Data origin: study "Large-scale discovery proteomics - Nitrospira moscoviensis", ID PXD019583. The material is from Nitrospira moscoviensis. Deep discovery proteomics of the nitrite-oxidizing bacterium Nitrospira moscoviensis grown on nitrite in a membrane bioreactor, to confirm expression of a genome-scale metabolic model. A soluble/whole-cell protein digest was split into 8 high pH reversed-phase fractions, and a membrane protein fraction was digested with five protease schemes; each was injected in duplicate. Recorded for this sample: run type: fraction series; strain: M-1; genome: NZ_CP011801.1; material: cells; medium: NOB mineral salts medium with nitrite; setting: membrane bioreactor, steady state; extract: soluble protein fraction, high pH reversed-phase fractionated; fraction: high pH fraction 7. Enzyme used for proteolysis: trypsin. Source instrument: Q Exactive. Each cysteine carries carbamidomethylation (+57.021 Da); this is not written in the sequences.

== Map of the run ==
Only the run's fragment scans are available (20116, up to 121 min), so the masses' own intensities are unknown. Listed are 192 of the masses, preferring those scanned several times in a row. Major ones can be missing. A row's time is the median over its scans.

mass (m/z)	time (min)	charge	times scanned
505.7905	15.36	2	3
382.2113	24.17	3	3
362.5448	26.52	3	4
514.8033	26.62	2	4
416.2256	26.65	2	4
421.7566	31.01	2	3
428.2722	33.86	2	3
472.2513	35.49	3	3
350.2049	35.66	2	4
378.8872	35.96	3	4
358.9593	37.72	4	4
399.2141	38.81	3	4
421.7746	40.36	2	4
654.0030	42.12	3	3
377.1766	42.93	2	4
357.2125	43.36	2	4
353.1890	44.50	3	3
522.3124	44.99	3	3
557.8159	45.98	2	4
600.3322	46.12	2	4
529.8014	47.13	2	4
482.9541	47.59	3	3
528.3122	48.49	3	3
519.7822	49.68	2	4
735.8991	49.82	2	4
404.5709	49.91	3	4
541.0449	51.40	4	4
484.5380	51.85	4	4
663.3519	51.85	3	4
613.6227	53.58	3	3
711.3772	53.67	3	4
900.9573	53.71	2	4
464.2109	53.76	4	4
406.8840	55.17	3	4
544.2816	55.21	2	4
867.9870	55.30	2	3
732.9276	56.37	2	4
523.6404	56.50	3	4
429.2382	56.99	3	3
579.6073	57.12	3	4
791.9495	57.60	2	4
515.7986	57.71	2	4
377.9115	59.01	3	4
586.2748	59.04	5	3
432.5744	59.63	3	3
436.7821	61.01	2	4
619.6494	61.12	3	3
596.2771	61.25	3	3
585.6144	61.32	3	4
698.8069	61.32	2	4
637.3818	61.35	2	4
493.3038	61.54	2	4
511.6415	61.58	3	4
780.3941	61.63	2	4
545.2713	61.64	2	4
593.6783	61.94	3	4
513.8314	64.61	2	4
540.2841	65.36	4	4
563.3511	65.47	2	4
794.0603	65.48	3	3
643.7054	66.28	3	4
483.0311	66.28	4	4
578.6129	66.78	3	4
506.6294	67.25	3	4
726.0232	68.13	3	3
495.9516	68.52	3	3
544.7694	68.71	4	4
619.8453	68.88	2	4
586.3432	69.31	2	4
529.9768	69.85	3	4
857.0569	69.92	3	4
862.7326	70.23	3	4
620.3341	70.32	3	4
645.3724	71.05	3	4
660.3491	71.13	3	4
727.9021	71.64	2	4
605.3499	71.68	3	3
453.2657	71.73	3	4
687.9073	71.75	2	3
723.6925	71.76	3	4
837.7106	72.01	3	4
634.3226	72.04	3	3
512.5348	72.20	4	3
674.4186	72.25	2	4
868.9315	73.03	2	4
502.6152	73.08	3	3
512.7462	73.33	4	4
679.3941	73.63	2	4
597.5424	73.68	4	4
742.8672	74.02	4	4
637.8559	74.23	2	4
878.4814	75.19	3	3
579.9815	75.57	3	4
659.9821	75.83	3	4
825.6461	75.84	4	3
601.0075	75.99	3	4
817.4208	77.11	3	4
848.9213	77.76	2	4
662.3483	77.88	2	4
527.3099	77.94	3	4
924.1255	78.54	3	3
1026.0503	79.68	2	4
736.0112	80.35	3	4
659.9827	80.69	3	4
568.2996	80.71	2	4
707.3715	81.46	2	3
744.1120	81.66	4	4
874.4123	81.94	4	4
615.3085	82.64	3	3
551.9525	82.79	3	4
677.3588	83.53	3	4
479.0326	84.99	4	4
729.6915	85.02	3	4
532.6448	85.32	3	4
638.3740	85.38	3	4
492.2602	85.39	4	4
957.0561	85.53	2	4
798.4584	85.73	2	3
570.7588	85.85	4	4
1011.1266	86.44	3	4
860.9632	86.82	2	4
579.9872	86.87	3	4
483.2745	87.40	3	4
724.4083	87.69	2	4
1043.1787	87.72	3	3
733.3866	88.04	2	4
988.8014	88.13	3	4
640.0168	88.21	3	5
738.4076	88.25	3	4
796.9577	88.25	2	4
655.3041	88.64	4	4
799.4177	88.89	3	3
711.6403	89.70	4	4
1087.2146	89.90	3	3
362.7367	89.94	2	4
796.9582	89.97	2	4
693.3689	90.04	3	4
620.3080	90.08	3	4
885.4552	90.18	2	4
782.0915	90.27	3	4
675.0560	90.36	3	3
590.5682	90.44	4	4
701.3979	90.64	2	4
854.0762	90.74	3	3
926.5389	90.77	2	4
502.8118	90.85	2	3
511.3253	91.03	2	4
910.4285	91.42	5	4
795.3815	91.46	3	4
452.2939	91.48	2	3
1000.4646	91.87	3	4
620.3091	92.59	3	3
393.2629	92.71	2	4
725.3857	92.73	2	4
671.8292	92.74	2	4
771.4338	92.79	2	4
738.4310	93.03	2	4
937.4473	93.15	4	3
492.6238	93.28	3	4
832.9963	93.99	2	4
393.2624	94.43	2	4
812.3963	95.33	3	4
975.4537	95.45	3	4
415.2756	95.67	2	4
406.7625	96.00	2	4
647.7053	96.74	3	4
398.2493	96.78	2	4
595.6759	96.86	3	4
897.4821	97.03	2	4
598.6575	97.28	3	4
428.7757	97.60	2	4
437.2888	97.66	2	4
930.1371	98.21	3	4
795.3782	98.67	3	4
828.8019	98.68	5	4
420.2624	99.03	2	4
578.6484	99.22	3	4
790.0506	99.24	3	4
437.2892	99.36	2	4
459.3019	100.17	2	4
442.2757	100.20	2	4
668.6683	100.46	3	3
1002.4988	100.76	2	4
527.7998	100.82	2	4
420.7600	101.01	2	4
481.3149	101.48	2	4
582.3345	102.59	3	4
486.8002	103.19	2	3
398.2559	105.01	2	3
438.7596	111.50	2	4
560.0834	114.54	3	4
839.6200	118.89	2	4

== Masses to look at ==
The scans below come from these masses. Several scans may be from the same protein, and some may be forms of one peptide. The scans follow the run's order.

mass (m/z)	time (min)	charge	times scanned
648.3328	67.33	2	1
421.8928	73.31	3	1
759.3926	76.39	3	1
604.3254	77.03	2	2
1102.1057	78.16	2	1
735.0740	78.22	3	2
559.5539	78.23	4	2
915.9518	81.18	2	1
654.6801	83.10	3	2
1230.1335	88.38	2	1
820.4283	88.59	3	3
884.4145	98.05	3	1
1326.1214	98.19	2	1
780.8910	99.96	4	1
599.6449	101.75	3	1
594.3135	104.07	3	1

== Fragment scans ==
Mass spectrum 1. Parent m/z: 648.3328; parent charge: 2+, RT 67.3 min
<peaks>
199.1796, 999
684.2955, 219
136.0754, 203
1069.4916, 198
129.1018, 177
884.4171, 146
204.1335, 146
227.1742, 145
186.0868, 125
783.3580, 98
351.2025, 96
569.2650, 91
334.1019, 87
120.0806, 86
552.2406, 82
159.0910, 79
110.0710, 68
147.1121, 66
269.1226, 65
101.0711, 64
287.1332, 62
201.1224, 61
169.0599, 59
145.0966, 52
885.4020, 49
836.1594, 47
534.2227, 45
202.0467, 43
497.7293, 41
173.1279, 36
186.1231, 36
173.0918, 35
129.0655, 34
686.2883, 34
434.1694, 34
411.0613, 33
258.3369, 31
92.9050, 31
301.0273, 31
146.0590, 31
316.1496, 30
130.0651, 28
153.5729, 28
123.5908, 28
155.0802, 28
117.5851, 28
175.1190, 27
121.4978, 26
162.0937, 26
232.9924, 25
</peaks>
Peptide call: LIGQTVDW(+31.99)FGK
Conf.: highly likely, 90%
Source protein: Plastocyanin-like domain-containing protein (NITMOv2_3660, A0A0K2GHG0)
Peak assignments: 101.0711 Q immonium; 120.0806 F immonium; 129.1018 y1-H2O; 147.1121 y1; 159.0910 W immonium; 173.1279 internal-TV-CO; 186.0868 internal-GQ; 186.1231 y2-H2O; 199.1796 a2; 201.1224 internal-TV; 204.1335 y2; 227.1742 b2; 269.1226 internal-GQT-H2O; 287.1332 internal-GQT; 316.1496 internal-TVD; 334.1019 internal-DW(+31.99); 351.2025 y3; 497.7293 y8-H2O++; 552.2406 y4-NH3; 569.2650 y4; 684.2955 y5; 783.3580 y6; 884.4171 y7; 1069.4916 y9

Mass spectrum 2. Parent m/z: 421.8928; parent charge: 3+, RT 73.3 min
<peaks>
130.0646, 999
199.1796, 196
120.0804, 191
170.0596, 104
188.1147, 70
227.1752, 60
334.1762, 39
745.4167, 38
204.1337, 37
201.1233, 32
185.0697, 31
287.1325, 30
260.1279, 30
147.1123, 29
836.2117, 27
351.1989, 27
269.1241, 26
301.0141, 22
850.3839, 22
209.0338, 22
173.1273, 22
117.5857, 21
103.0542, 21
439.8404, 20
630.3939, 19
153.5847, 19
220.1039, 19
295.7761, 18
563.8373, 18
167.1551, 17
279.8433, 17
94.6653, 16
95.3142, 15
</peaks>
Compared with scan 1, the neutral mass is about 31.99 Da lighter. Shared peaks include scan 1's b2, y1, y2 and y3.
Peptide call: LIGQTVDWFGK
Conf.: highly likely, 90%
Source protein: Plastocyanin-like domain-containing protein (NITMOv2_3660, A0A0K2GHG0)
Peak assignments: 120.0804 F immonium; 147.1123 y1; 199.1796 a2; 204.1337 y2; 227.1752 b2; 269.1241 internal-GQT-H2O; 287.1325 internal-GQT; 334.1762 y3-NH3; 351.1989 y3

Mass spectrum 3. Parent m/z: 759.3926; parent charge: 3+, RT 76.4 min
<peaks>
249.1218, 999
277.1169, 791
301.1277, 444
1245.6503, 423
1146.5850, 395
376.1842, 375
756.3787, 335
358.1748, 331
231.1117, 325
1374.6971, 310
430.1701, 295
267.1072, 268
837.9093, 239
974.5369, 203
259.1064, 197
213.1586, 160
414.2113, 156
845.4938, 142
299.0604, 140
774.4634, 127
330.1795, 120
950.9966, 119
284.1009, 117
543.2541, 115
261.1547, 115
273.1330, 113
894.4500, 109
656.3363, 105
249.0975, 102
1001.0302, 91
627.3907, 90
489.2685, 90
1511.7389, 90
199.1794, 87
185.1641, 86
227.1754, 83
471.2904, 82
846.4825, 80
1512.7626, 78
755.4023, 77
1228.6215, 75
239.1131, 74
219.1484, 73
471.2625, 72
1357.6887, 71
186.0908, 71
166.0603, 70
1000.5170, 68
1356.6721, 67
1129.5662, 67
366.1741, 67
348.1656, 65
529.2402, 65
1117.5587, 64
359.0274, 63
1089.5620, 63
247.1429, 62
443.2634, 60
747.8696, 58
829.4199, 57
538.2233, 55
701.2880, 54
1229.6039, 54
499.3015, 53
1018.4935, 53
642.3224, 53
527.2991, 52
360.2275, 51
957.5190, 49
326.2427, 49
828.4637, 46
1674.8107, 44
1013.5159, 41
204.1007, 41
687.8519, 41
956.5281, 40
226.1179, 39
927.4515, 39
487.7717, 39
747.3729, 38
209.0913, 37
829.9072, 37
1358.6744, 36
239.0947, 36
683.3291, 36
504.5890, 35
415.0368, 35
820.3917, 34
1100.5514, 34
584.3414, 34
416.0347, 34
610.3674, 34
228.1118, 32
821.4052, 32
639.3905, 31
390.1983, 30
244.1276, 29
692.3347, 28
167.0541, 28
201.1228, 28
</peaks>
Peptide call: EFVLIYHEVGDEAFRPLNK
Conf.: almost certain, 99%
Source protein: Plastocyanin-like domain-containing protein (NITMOv2_3660, A0A0K2GHG0)
Peak assignments: 185.1641 internal-VL-CO; 199.1794 internal-LI-CO; 213.1586 internal-VL; 219.1484 internal-FV-CO; 227.1754 internal-LI; 239.1131 internal-HE-CO; 244.1276 y2-NH3; 247.1429 internal-FV; 249.0975 internal-HE-H2O; 249.1218 a2; 259.1064 b2-H2O; 261.1547 y2; 267.1072 internal-HE; 273.1330 internal-YH-CO; 277.1169 b2; 301.1277 internal-YH; 326.2427 internal-VLI; 348.1656 internal-HEV-H2O; 358.1748 b3-H2O; 360.2275 internal-FVL; 366.1741 internal-HEV; 376.1842 b3; 414.2113 internal-IYH; 430.1701 internal-YHE; 471.2625 b4-H2O; 471.2904 y4; 487.7717 y8++; 489.2685 b4; 529.2402 internal-YHEV; 543.2541 internal-IYHE; 584.3414 b5-H2O; 610.3674 y5-NH3; 627.3907 y5; 687.8519 y12++; 747.3729 y13-H2O++; 747.8696 y13-NH3++; 756.3787 y13++; 774.4634 y6; 828.4637 y7-NH3; 837.9093 y14++; 845.4938 y7; 894.4500 y15++; 950.9966 y16++; 956.5281 y8-H2O; 957.5190 y8-NH3; 974.5369 y8; 1089.5620 y9; 1129.5662 y10-NH3; 1146.5850 y10; 1228.6215 y11-NH3; 1245.6503 y11; 1356.6721 y12-H2O; 1374.6971 y12; 1511.7389 y13; 1674.8107 y14

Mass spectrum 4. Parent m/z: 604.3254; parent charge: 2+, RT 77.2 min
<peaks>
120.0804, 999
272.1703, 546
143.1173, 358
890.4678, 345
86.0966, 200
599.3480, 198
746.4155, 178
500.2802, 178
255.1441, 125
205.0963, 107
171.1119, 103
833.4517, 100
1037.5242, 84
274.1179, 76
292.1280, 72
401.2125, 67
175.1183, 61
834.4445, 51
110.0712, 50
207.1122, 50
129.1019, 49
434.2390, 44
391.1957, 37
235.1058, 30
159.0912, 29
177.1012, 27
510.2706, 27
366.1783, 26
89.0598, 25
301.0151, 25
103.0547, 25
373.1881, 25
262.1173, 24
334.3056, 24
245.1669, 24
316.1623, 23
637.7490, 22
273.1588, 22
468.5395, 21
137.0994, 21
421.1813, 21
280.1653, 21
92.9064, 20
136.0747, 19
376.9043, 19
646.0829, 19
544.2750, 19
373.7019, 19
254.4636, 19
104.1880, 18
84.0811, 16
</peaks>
Peptide call: GLFGSFVVEPR
Conf.: almost certain, 99%
Source protein: Plastocyanin-like domain-containing protein (NITMOv2_3660, A0A0K2GHG0)
Peak assignments: 86.0966 L/I immonium; 120.0804 F immonium; 143.1173 a2; 171.1119 b2; 175.1183 y1; 177.1012 internal-FG-CO; 205.0963 internal-FG; 207.1122 internal-SF-CO; 235.1058 internal-SF; 255.1441 y2-NH3; 272.1703 y2; 274.1179 internal-FGS-H2O; 292.1280 internal-FGS; 391.1957 internal-GSFV; 401.2125 y3; 500.2802 y4; 510.2706 y9-H2O++; 599.3480 y5; 746.4155 y6; 833.4517 y7; 890.4678 y8

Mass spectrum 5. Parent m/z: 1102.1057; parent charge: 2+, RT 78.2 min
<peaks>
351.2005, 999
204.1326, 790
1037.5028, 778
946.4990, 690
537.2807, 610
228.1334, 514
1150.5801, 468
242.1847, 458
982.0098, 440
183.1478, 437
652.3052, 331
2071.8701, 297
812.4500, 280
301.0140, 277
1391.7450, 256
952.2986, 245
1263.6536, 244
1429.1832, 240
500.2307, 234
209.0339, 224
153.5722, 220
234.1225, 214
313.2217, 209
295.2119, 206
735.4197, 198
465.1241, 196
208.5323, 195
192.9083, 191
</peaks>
Peptide call: IKAPISSDKLIGQTVDWFGK
Conf.: almost certain, 99%
Source protein: Plastocyanin-like domain-containing protein (NITMOv2_3660, A0A0K2GHG0)
Peak assignments: 204.1326 y2; 242.1847 b2; 295.2119 b3-H2O; 313.2217 b3; 351.2005 y3; 500.2307 internal-PISSD; 537.2807 y4; 652.3052 y5; 812.4500 b8; 1037.5028 y9; 1150.5801 y10; 1263.6536 y11; 1391.7450 y12

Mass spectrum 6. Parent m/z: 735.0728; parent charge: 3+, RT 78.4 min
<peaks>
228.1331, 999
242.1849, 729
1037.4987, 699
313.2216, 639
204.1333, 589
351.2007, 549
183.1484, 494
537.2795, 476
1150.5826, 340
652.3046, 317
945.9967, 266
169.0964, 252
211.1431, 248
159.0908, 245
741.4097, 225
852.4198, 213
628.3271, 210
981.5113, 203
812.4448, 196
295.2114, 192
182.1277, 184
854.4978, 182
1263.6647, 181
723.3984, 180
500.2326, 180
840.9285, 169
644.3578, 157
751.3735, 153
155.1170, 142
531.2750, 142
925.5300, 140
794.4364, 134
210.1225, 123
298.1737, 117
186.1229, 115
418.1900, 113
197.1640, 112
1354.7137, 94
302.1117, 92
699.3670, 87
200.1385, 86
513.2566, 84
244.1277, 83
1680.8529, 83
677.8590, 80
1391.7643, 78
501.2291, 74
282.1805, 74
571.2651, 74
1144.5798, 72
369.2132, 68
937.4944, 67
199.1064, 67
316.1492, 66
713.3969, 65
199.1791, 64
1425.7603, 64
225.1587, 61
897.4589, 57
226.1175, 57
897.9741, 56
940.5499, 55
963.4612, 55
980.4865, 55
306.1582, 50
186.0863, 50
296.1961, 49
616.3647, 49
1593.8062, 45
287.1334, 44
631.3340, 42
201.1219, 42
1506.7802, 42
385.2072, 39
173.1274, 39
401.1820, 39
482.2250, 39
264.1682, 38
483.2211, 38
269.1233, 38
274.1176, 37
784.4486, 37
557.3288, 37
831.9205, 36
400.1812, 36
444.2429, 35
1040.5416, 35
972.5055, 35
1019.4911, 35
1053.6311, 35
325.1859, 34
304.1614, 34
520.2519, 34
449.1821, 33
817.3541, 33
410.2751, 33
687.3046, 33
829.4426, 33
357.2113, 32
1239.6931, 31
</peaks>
Same neutral mass as scan 5, in a different charge state and at about the same time. Shared peaks include scan 5's y2, y3, y4, y5, y9, y10, y11 and y12.
Peptide call: IKAPISSDKLIGQTVDWFGK
Conf.: almost certain, 99%
Source protein: Plastocyanin-like domain-containing protein (NITMOv2_3660, A0A0K2GHG0)
Peak assignments: 159.0908 W immonium; 169.0964 internal-AP; 173.1274 internal-IS-CO; 183.1484 internal-PI-CO; 186.0863 internal-GQ; 186.1229 y2-H2O; 200.1385 internal-KA; 201.1219 internal-IS; 204.1333 y2; 211.1431 internal-PI; 225.1587 b2-NH3; 242.1849 b2; 244.1277 internal-DK; 269.1233 internal-GQT-H2O; 274.1176 internal-DW-CO; 282.1805 internal-API; 287.1334 internal-GQT; 295.2114 b3-H2O; 296.1961 b3-NH3; 298.1737 internal-PIS; 302.1117 internal-DW; 313.2216 b3; 316.1492 internal-TVD; 351.2007 y3; 357.2113 internal-DKL; 369.2132 internal-APIS; 385.2072 internal-PISS; 401.1820 internal-VDW; 410.2751 b4; 418.1900 internal-SSDK; 444.2429 internal-SDKL; 449.1821 internal-DWF; 482.2250 y8-NH3++; 500.2326 internal-PISSD; 520.2519 y4-NH3; 537.2795 y4; 628.3271 internal-PISSDK; 652.3046 y5; 751.3735 y6; 784.4486 a8; 794.4364 b8-H2O; 812.4448 b8; 831.9205 y15-H2O++; 840.9285 y15++; 852.4198 y7; 940.5499 b9; 945.9967 y17++; 972.5055 y18-H2O++; 980.4865 y8; 981.5113 y18++; 1019.4911 y9-H2O; 1037.4987 y9; 1053.6311 b10; 1150.5826 y10; 1263.6647 y11; 1391.7643 y12; 1506.7802 y13; 1593.8062 y14; 1680.8529 y15

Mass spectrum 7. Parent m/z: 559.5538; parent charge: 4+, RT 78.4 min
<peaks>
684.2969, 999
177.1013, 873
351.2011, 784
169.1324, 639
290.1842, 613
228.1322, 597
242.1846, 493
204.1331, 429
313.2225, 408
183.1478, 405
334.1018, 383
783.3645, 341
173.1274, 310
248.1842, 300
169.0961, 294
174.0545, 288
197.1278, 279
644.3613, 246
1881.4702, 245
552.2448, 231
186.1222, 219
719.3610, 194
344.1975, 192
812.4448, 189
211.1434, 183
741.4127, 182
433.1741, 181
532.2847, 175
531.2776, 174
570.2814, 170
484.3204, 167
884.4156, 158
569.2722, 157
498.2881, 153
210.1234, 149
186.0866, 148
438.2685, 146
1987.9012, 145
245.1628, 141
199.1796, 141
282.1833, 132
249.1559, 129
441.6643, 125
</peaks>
Peptide call: IKAPISSDKLIGQTVDW(+31.99)FGK
Conf.: about even, 40%
Next best: something unlisted [about even, 60%]
Source protein: Plastocyanin-like domain-containing protein (NITMOv2_3660, A0A0K2GHG0), if the peptide is right
Peak assignments: 186.1222 y2-H2O; 197.1278 b4-NH3++; 204.1331 y2; 242.1846 b2; 313.2225 b3; 351.2011 y3; 552.2448 y4-NH3; 569.2722 y4; 684.2969 y5; 783.3645 y6; 812.4448 b8; 884.4156 y7

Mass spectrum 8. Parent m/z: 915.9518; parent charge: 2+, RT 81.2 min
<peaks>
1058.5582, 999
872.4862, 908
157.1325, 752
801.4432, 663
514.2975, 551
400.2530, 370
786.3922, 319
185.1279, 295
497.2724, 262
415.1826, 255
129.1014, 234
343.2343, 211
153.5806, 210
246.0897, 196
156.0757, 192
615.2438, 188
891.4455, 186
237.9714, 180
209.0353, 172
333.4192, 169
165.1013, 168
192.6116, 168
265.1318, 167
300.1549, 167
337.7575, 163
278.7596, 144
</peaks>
Peptide call: AIDDMNLWATSVNGPVK
Conf.: almost certain, 99%
Source protein: Plastocyanin-like domain-containing protein (NITMOv2_3660, A0A0K2GHG0)
Peak assignments: 129.1014 y1-H2O; 157.1325 a2; 185.1279 b2; 246.0897 internal-MN; 300.1549 b3; 343.2343 y3; 400.2530 y4; 415.1826 b4; 497.2724 y5-NH3; 514.2975 y5; 801.4432 y8; 872.4862 y9; 1058.5582 y10

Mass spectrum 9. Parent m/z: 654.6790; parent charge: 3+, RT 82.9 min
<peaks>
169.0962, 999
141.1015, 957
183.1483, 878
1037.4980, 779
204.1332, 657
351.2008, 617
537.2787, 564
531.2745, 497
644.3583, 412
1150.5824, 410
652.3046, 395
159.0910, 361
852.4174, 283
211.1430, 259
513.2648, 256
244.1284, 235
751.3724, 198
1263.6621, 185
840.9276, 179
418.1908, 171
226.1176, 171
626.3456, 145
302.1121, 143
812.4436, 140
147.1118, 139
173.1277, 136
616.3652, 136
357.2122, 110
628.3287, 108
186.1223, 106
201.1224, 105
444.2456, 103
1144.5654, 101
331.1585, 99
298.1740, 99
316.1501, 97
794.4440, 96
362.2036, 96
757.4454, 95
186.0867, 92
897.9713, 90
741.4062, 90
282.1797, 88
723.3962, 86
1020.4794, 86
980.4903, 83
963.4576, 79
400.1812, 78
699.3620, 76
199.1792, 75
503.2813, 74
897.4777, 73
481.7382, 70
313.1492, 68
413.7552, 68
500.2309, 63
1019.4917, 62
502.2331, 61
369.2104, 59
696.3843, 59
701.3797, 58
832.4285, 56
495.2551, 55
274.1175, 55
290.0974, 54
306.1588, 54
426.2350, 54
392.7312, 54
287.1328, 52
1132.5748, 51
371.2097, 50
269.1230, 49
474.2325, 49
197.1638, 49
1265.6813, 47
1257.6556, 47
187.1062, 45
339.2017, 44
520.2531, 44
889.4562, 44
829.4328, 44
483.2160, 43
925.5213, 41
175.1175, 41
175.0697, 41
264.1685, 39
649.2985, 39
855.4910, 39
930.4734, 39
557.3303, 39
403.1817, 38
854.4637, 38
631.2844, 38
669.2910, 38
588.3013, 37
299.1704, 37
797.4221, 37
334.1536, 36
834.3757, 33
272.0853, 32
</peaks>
Against scan 6, the neutral mass is about 241.18 Da lighter. Shared peaks include that scan's y4, y5, y6, y7, y9, y10, y11 and y15++. Moved by the same mass: that scan's b4 to 169.0962 (b2 here), b9 to 699.3620 (b7 here), b10 to 812.4436 (b8 here).
Peptide call: APISSDKLIGQTVDWFGK
Conf.: almost certain, 99%
Source protein: Plastocyanin-like domain-containing protein (NITMOv2_3660, A0A0K2GHG0)
Peak assignments: 141.1015 a2; 147.1118 y1; 159.0910 W immonium; 169.0962 b2; 173.1277 internal-IS-CO; 175.0697 internal-SS; 183.1483 internal-PI-CO; 186.0867 internal-GQ; 186.1223 y2-H2O; 187.1062 y2-NH3; 201.1224 internal-IS; 204.1332 y2; 211.1430 internal-PI; 244.1284 internal-DK; 264.1685 b3-H2O; 269.1230 internal-GQT-H2O; 272.0853 internal-SSD-H2O; 274.1175 internal-DW-CO; 282.1797 b3; 287.1328 internal-GQT; 290.0974 internal-SSD; 298.1740 internal-PIS; 299.1704 internal-IGQ; 302.1121 internal-DW; 306.1588 internal-WF-CO; 313.1492 internal-SDK-H2O; 316.1501 internal-TVD; 331.1585 internal-SDK; 334.1536 internal-WF; 351.2008 y3; 357.2122 internal-DKL; 369.2104 b4; 403.1817 internal-ISSD; 418.1908 internal-SSDK; 444.2456 internal-SDKL; 481.7382 y8-H2O++; 500.2309 internal-PISSD; 520.2531 y4-NH3; 537.2787 y4; 628.3287 internal-PISSDK; 652.3046 y5; 696.3843 y12++; 699.3620 b7; 751.3724 y6; 812.4436 b8; 840.9276 y15++; 852.4174 y7; 897.4777 y16++; 897.9713 y16++ isotope; 925.5213 b9; 963.4576 y8-NH3; 1019.4917 y9-H2O; 1020.4794 y9-NH3; 1037.4980 y9; 1132.5748 y10-H2O; 1150.5824 y10; 1263.6621 y11

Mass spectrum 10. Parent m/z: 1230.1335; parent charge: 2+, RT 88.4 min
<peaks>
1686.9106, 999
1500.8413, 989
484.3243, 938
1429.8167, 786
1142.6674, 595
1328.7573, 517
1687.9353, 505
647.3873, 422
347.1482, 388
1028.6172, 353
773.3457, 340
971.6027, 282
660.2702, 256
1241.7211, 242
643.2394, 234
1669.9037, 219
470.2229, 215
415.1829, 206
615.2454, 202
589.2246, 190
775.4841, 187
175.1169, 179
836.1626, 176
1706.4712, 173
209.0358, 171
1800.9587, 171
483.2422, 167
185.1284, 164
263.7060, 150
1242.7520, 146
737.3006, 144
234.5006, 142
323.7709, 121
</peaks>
Compared with scan 8, this peptide measures about 628.36 Da heavier. The peaks in common include scan 8's b2 and b4. Shifted by that mass: that scan's y3 to 971.6027 (y8 here), y4 to 1028.6172 (y9 here), y5 to 1142.6674 (y10 here), y8 to 1429.8167 (y13 here), y9 to 1500.8413 (y14 here).
Peptide call: AIDDMNLWATSVNGPVKYPVIR
Conf.: almost certain, 99%
Source protein: Plastocyanin-like domain-containing protein (NITMOv2_3660, A0A0K2GHG0)
Peak assignments: 175.1169 y1; 185.1284 b2; 415.1829 b4; 484.3243 y4; 643.2394 b6-NH3; 647.3873 y5; 660.2702 b6; 773.3457 b7; 775.4841 y6; 971.6027 y8; 1028.6172 y9; 1142.6674 y10; 1241.7211 y11; 1328.7573 y12; 1429.8167 y13; 1500.8413 y14; 1669.9037 y15-NH3; 1686.9106 y15

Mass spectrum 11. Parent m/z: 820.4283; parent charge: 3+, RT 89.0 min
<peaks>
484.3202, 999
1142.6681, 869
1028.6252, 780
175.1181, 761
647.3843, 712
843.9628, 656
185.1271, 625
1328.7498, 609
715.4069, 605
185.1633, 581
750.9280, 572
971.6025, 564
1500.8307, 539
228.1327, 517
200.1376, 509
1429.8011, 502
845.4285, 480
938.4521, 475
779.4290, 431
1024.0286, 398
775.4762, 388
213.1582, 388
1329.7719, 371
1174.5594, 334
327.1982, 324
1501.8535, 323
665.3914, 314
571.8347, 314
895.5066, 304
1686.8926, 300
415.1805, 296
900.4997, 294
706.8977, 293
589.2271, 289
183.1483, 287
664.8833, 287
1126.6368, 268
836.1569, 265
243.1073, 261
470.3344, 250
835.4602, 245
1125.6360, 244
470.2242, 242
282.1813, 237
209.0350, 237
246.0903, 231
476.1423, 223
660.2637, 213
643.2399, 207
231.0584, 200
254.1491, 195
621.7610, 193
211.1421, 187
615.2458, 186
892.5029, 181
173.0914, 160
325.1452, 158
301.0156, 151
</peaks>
Same neutral mass as scan 10, at another charge. Shared peaks include that scan's y5, y6, y8, y9, y10, y12, y13 and y14.
Peptide call: AIDDMNLWATSVNGPVKYPVIR
Conf.: almost certain, 99%
Source protein: Plastocyanin-like domain-containing protein (NITMOv2_3660, A0A0K2GHG0)
Peak assignments: 173.0914 internal-AT; 175.1181 y1; 185.1271 b2; 185.1633 internal-VI-CO; 200.1376 internal-NL-CO; 213.1582 internal-VI; 228.1327 internal-NL; 231.0584 internal-DD; 246.0903 internal-MN; 254.1491 internal-GPV; 415.1805 b4; 476.1423 internal-DDMN; 484.3202 y4; 571.8347 y10++; 643.2399 b6-NH3; 647.3843 y5; 660.2637 b6; 664.8833 y12++; 706.8977 y13-NH3++; 715.4069 y13++; 750.9280 y14++; 775.4762 y6; 835.4602 y15-NH3++; 843.9628 y15++; 900.4997 y16++; 971.6025 y8; 1028.6252 y9; 1125.6360 y10-NH3; 1126.6368 y10-NH3 isotope; 1142.6681 y10; 1328.7498 y12; 1429.8011 y13; 1500.8307 y14

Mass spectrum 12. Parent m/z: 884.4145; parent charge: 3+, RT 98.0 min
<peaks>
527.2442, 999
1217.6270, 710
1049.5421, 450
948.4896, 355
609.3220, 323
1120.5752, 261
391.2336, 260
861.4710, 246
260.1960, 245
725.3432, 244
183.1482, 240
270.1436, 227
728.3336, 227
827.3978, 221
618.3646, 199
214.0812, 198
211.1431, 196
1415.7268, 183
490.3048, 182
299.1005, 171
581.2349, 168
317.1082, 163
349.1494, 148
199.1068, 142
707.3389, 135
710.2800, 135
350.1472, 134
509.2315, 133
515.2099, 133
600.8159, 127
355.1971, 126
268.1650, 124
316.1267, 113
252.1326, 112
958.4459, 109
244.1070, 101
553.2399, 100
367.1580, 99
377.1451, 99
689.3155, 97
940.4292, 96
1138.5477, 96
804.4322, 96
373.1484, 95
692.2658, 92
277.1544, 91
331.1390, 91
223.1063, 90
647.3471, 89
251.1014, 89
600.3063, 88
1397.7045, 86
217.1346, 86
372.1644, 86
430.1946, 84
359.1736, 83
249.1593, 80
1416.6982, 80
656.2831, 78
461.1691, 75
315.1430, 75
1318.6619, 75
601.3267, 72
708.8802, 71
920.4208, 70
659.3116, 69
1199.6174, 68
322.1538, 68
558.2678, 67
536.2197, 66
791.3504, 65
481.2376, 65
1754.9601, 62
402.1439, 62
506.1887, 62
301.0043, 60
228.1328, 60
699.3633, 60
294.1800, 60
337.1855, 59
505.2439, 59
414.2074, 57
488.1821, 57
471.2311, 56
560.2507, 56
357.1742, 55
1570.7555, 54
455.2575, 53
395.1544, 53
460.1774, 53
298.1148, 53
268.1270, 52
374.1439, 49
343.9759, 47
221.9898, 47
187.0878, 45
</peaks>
Peptide call: GSSYWEPLGSGDPTPATSGWQVMIK
Conf.: almost certain, 99%
Source protein: Plastocyanin-like domain-containing protein (NITMOv2_3660, A0A0K2GHG0)
Peak assignments: 214.0812 b3-H2O; 252.1326 internal-TPA-H2O; 260.1960 y2; 268.1650 internal-PLG; 270.1436 internal-TPA; 317.1082 internal-GSGD; 331.1390 internal-SGW; 355.1971 internal-PLGS; 357.1742 internal-PATS; 359.1736 internal-QVM; 367.1580 a4; 372.1644 internal-GWQ; 377.1451 b4-H2O; 391.2336 y3; 395.1544 b4; 471.2311 internal-GWQV; 490.3048 y4; 527.2442 internal-PLGSGD; 553.2399 a5; 581.2349 b5; 600.3063 y11-H2O++; 600.8159 y11-NH3++; 601.3267 y5-NH3; 609.3220 y11++; 618.3646 y5; 692.2658 b6-H2O; 699.3633 y13-H2O++; 710.2800 b6; 804.4322 y6; 861.4710 y7; 920.4208 b8; 948.4896 y8; 1049.5421 y9; 1120.5752 y10; 1199.6174 y11-H2O; 1217.6270 y11; 1318.6619 y12; 1397.7045 y13-H2O; 1415.7268 y13; 1570.7555 y15-NH3

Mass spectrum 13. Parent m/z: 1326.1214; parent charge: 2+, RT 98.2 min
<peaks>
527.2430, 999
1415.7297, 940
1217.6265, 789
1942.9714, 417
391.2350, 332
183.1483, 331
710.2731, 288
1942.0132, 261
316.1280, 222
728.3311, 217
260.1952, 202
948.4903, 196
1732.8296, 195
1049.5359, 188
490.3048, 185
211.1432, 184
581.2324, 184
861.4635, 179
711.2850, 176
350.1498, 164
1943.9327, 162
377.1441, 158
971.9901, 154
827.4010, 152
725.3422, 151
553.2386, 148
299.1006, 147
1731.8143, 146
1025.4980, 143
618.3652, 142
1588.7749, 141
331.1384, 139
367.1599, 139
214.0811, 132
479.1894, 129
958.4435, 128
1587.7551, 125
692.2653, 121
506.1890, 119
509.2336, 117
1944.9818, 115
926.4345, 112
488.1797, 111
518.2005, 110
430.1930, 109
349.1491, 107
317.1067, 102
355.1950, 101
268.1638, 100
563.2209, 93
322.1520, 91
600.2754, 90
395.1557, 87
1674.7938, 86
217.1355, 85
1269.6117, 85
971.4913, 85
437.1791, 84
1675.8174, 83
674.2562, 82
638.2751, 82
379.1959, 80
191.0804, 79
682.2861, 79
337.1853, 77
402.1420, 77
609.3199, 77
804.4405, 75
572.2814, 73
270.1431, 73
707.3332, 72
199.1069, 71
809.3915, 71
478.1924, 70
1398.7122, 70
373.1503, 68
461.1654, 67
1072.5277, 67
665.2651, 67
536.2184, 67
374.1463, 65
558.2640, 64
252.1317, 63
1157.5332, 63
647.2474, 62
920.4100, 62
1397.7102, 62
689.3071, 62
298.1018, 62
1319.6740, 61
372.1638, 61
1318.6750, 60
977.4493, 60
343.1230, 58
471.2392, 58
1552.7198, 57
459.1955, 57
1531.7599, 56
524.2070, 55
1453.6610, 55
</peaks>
Same neutral mass as scan 12, at another charge and at about the same time. The peaks in common include scan 12's y5, y6, y7, y8, y9, y11, y12 and y13.
Peptide call: GSSYWEPLGSGDPTPATSGWQVMIK
Conf.: almost certain, 99%
Source protein: Plastocyanin-like domain-containing protein (NITMOv2_3660, A0A0K2GHG0)
Peak assignments: 214.0811 b3-H2O; 252.1317 internal-TPA-H2O; 260.1952 y2; 268.1638 internal-PLG; 270.1431 internal-TPA; 317.1067 internal-GSGD; 331.1384 internal-SGW; 355.1950 internal-PLGS; 367.1599 a4; 372.1638 internal-GWQ; 377.1441 b4-H2O; 391.2350 y3; 395.1557 b4; 437.1791 internal-SYW; 459.1955 internal-SGWQ; 479.1894 internal-YWE; 490.3048 y4; 527.2430 internal-PLGSGD; 553.2386 a5; 563.2209 b5-H2O; 581.2324 b5; 600.2754 internal-PATSGW; 618.3652 y5; 692.2653 b6-H2O; 710.2731 b6; 804.4405 y6; 861.4635 y7; 920.4100 b8; 948.4903 y8; 971.4913 y19++; 971.9901 y19++ isotope; 1049.5359 y9; 1217.6265 y11; 1318.6750 y12; 1319.6740 y12 isotope; 1397.7102 y13-H2O; 1398.7122 y13-NH3; 1415.7297 y13; 1587.7551 y15; 1674.7938 y16; 1731.8143 y17; 1732.8296 y17 isotope

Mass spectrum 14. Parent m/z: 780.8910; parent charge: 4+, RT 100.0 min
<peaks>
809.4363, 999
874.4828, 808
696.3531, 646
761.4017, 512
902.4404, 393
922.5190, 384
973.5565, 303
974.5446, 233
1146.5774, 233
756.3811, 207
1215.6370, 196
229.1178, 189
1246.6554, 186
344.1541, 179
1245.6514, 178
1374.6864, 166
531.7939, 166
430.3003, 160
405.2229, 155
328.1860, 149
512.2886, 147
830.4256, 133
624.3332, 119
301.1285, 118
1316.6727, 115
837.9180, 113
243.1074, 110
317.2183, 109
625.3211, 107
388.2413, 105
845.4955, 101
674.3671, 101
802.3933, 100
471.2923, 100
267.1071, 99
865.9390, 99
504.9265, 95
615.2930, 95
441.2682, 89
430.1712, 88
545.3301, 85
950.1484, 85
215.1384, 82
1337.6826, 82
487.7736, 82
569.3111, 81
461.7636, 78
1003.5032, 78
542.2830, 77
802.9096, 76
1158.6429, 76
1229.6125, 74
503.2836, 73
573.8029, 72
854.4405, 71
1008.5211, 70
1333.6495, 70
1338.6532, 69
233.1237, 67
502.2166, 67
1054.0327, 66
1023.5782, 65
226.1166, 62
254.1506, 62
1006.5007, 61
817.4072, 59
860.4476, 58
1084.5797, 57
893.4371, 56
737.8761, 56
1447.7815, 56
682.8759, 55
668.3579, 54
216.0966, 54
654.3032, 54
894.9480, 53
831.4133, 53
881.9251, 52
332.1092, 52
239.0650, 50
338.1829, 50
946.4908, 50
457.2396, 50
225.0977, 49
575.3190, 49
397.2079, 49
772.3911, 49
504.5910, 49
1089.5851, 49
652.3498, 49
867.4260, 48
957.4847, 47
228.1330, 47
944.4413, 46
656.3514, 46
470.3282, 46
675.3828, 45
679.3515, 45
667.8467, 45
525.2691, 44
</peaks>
Against scan 3, the neutral mass is about 844.38 Da heavier. Recurring here: that scan's y7, y8, y8++, y10, y11, y12, y13++ and y14++. Moved by the same mass: scan 3's b4 to 1333.6495 (b12 here).
Peptide call: NGTGPDFREFVLIYHEVGDEAFRPLNK
Conf.: highly likely, 90%
Source protein: Plastocyanin-like domain-containing protein (NITMOv2_3660, A0A0K2GHG0)
Peak assignments: 471.2923 y4; 487.7736 y8++; 504.5910 y13+++; 573.8029 y10++; 756.3811 y13++; 837.9180 y14++; 845.4955 y7; 860.4476 y21+++; 950.1484 y24+++; 974.5446 y8; 1146.5774 y10; 1245.6514 y11; 1246.6554 y11 isotope; 1333.6495 b12; 1374.6864 y12

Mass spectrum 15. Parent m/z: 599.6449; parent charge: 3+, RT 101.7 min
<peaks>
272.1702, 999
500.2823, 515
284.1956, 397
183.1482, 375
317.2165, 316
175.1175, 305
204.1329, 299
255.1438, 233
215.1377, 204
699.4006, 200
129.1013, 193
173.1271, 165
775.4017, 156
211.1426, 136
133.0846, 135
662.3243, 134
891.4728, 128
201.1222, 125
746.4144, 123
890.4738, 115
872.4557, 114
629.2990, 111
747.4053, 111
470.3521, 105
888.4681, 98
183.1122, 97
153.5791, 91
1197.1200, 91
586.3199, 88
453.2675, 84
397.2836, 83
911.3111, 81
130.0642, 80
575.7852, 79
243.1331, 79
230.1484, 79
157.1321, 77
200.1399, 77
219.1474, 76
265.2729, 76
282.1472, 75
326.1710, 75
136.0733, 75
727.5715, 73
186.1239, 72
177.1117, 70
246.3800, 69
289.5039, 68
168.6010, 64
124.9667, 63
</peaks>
Compared with scan 4, this peptide measures about 589.28 Da heavier. The peaks in common include that scan's y1, y2, y4, y6 and y8.
Peptide call: ELTVM(+15.99)GLFGSFVVEPR
Conf.: highly likely, 90%
Source protein: Plastocyanin-like domain-containing protein (NITMOv2_3660, A0A0K2GHG0)
Peak assignments: 175.1175 y1; 215.1377 a2; 243.1331 b2; 255.1438 y2-NH3; 272.1702 y2; 326.1710 b3-H2O; 500.2823 y4; 629.2990 b6-H2O; 746.4144 y6; 872.4557 y8-H2O; 890.4738 y8; 891.4728 y8 isotope

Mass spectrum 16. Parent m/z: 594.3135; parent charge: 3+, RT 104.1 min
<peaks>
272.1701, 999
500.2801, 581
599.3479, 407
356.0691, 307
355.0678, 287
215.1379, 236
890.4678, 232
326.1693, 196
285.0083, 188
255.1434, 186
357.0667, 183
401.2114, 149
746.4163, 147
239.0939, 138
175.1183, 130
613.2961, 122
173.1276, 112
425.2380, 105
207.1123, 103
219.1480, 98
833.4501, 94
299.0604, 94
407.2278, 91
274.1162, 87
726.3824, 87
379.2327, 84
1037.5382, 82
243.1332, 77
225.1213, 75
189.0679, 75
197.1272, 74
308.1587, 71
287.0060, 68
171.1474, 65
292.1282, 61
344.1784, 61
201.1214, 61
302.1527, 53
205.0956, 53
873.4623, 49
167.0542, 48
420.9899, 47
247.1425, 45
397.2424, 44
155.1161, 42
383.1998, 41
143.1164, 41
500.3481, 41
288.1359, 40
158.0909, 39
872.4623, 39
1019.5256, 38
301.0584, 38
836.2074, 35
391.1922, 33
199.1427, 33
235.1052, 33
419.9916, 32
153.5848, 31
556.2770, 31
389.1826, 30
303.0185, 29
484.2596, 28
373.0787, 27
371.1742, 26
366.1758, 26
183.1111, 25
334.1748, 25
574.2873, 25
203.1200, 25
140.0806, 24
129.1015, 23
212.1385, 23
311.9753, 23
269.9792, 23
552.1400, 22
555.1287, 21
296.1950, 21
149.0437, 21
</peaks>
Against scan 15, this peptide measures about 15.99 Da lighter. Shared peaks include that scan's b2, y1, y2, y4, y6 and y8.
Peptide call: ELTVMGLFGSFVVEPR
Conf.: almost certain, 99%
Source protein: Plastocyanin-like domain-containing protein (NITMOv2_3660, A0A0K2GHG0)
Peak assignments: 158.0909 y1-NH3; 171.1474 internal-VV-CO; 173.1276 internal-TV-CO; 175.1183 y1; 183.1111 internal-TV-H2O; 189.0679 internal-MG; 199.1427 internal-VV; 201.1214 internal-TV; 205.0956 internal-FG; 207.1123 internal-SF-CO; 215.1379 a2; 219.1480 internal-FV-CO; 225.1213 b2-H2O; 235.1052 internal-SF; 243.1332 b2; 247.1425 internal-FV; 255.1434 y2-NH3; 272.1701 y2; 274.1162 internal-FGS-H2O; 288.1359 internal-VMG; 292.1282 internal-FGS; 302.1527 internal-MGL; 326.1693 b3-H2O; 334.1748 internal-SFV; 344.1784 b3; 383.1998 y3-H2O; 389.1826 internal-TVMG; 391.1922 internal-GSFV; 401.2114 y3; 425.2380 b4-H2O; 500.2801 y4; 556.2770 b5-H2O; 574.2873 b5; 599.3479 y5; 613.2961 b6-H2O; 726.3824 b7-H2O; 746.4163 y6; 833.4501 y7; 872.4623 y8-H2O; 890.4678 y8; 1019.5256 y9-H2O; 1037.5382 y9

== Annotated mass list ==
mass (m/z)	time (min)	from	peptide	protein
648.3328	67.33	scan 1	LIGQTVDW(+31.99)FGK	Plastocyanin-like domain-containing protein (A0A0K2GHG0)
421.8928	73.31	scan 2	LIGQTVDWFGK	Plastocyanin-like domain-containing protein (A0A0K2GHG0)
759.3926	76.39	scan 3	EFVLIYHEVGDEAFRPLNK	Plastocyanin-like domain-containing protein (A0A0K2GHG0)
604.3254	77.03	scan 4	GLFGSFVVEPR	Plastocyanin-like domain-containing protein (A0A0K2GHG0)
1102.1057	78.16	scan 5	IKAPISSDKLIGQTVDWFGK	Plastocyanin-like domain-containing protein (A0A0K2GHG0)
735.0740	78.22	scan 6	IKAPISSDKLIGQTVDWFGK	Plastocyanin-like domain-containing protein (A0A0K2GHG0)
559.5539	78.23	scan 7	IKAPISSDKLIGQTVDW(+31.99)FGK (only a guess)	Plastocyanin-like domain-containing protein (A0A0K2GHG0), if the peptide is right
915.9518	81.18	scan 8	AIDDMNLWATSVNGPVK	Plastocyanin-like domain-containing protein (A0A0K2GHG0)
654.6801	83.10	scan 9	APISSDKLIGQTVDWFGK	Plastocyanin-like domain-containing protein (A0A0K2GHG0)
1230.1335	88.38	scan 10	AIDDMNLWATSVNGPVKYPVIR	Plastocyanin-like domain-containing protein (A0A0K2GHG0)
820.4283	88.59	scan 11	AIDDMNLWATSVNGPVKYPVIR	Plastocyanin-like domain-containing protein (A0A0K2GHG0)
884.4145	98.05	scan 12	GSSYWEPLGSGDPTPATSGWQVMIK	Plastocyanin-like domain-containing protein (A0A0K2GHG0)
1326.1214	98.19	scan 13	GSSYWEPLGSGDPTPATSGWQVMIK	Plastocyanin-like domain-containing protein (A0A0K2GHG0)
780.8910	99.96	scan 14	NGTGPDFREFVLIYHEVGDEAFRPLNK	Plastocyanin-like domain-containing protein (A0A0K2GHG0)
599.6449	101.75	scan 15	ELTVM(+15.99)GLFGSFVVEPR	Plastocyanin-like domain-containing protein (A0A0K2GHG0)
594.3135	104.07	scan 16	ELTVMGLFGSFVVEPR	Plastocyanin-like domain-containing protein (A0A0K2GHG0)

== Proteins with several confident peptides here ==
- Scans 1, 2, 3, 4, 5, 6, 8, 9, 10, 11, 12, 13, 14, 15 and 16: 10 peptides of Plastocyanin-like domain-containing protein (NITMOv2_3660, A0A0K2GHG0). These scans cover residues 288-355, 456-477 and 559-578 of its 1614 residues. Scan 7 may belong here too.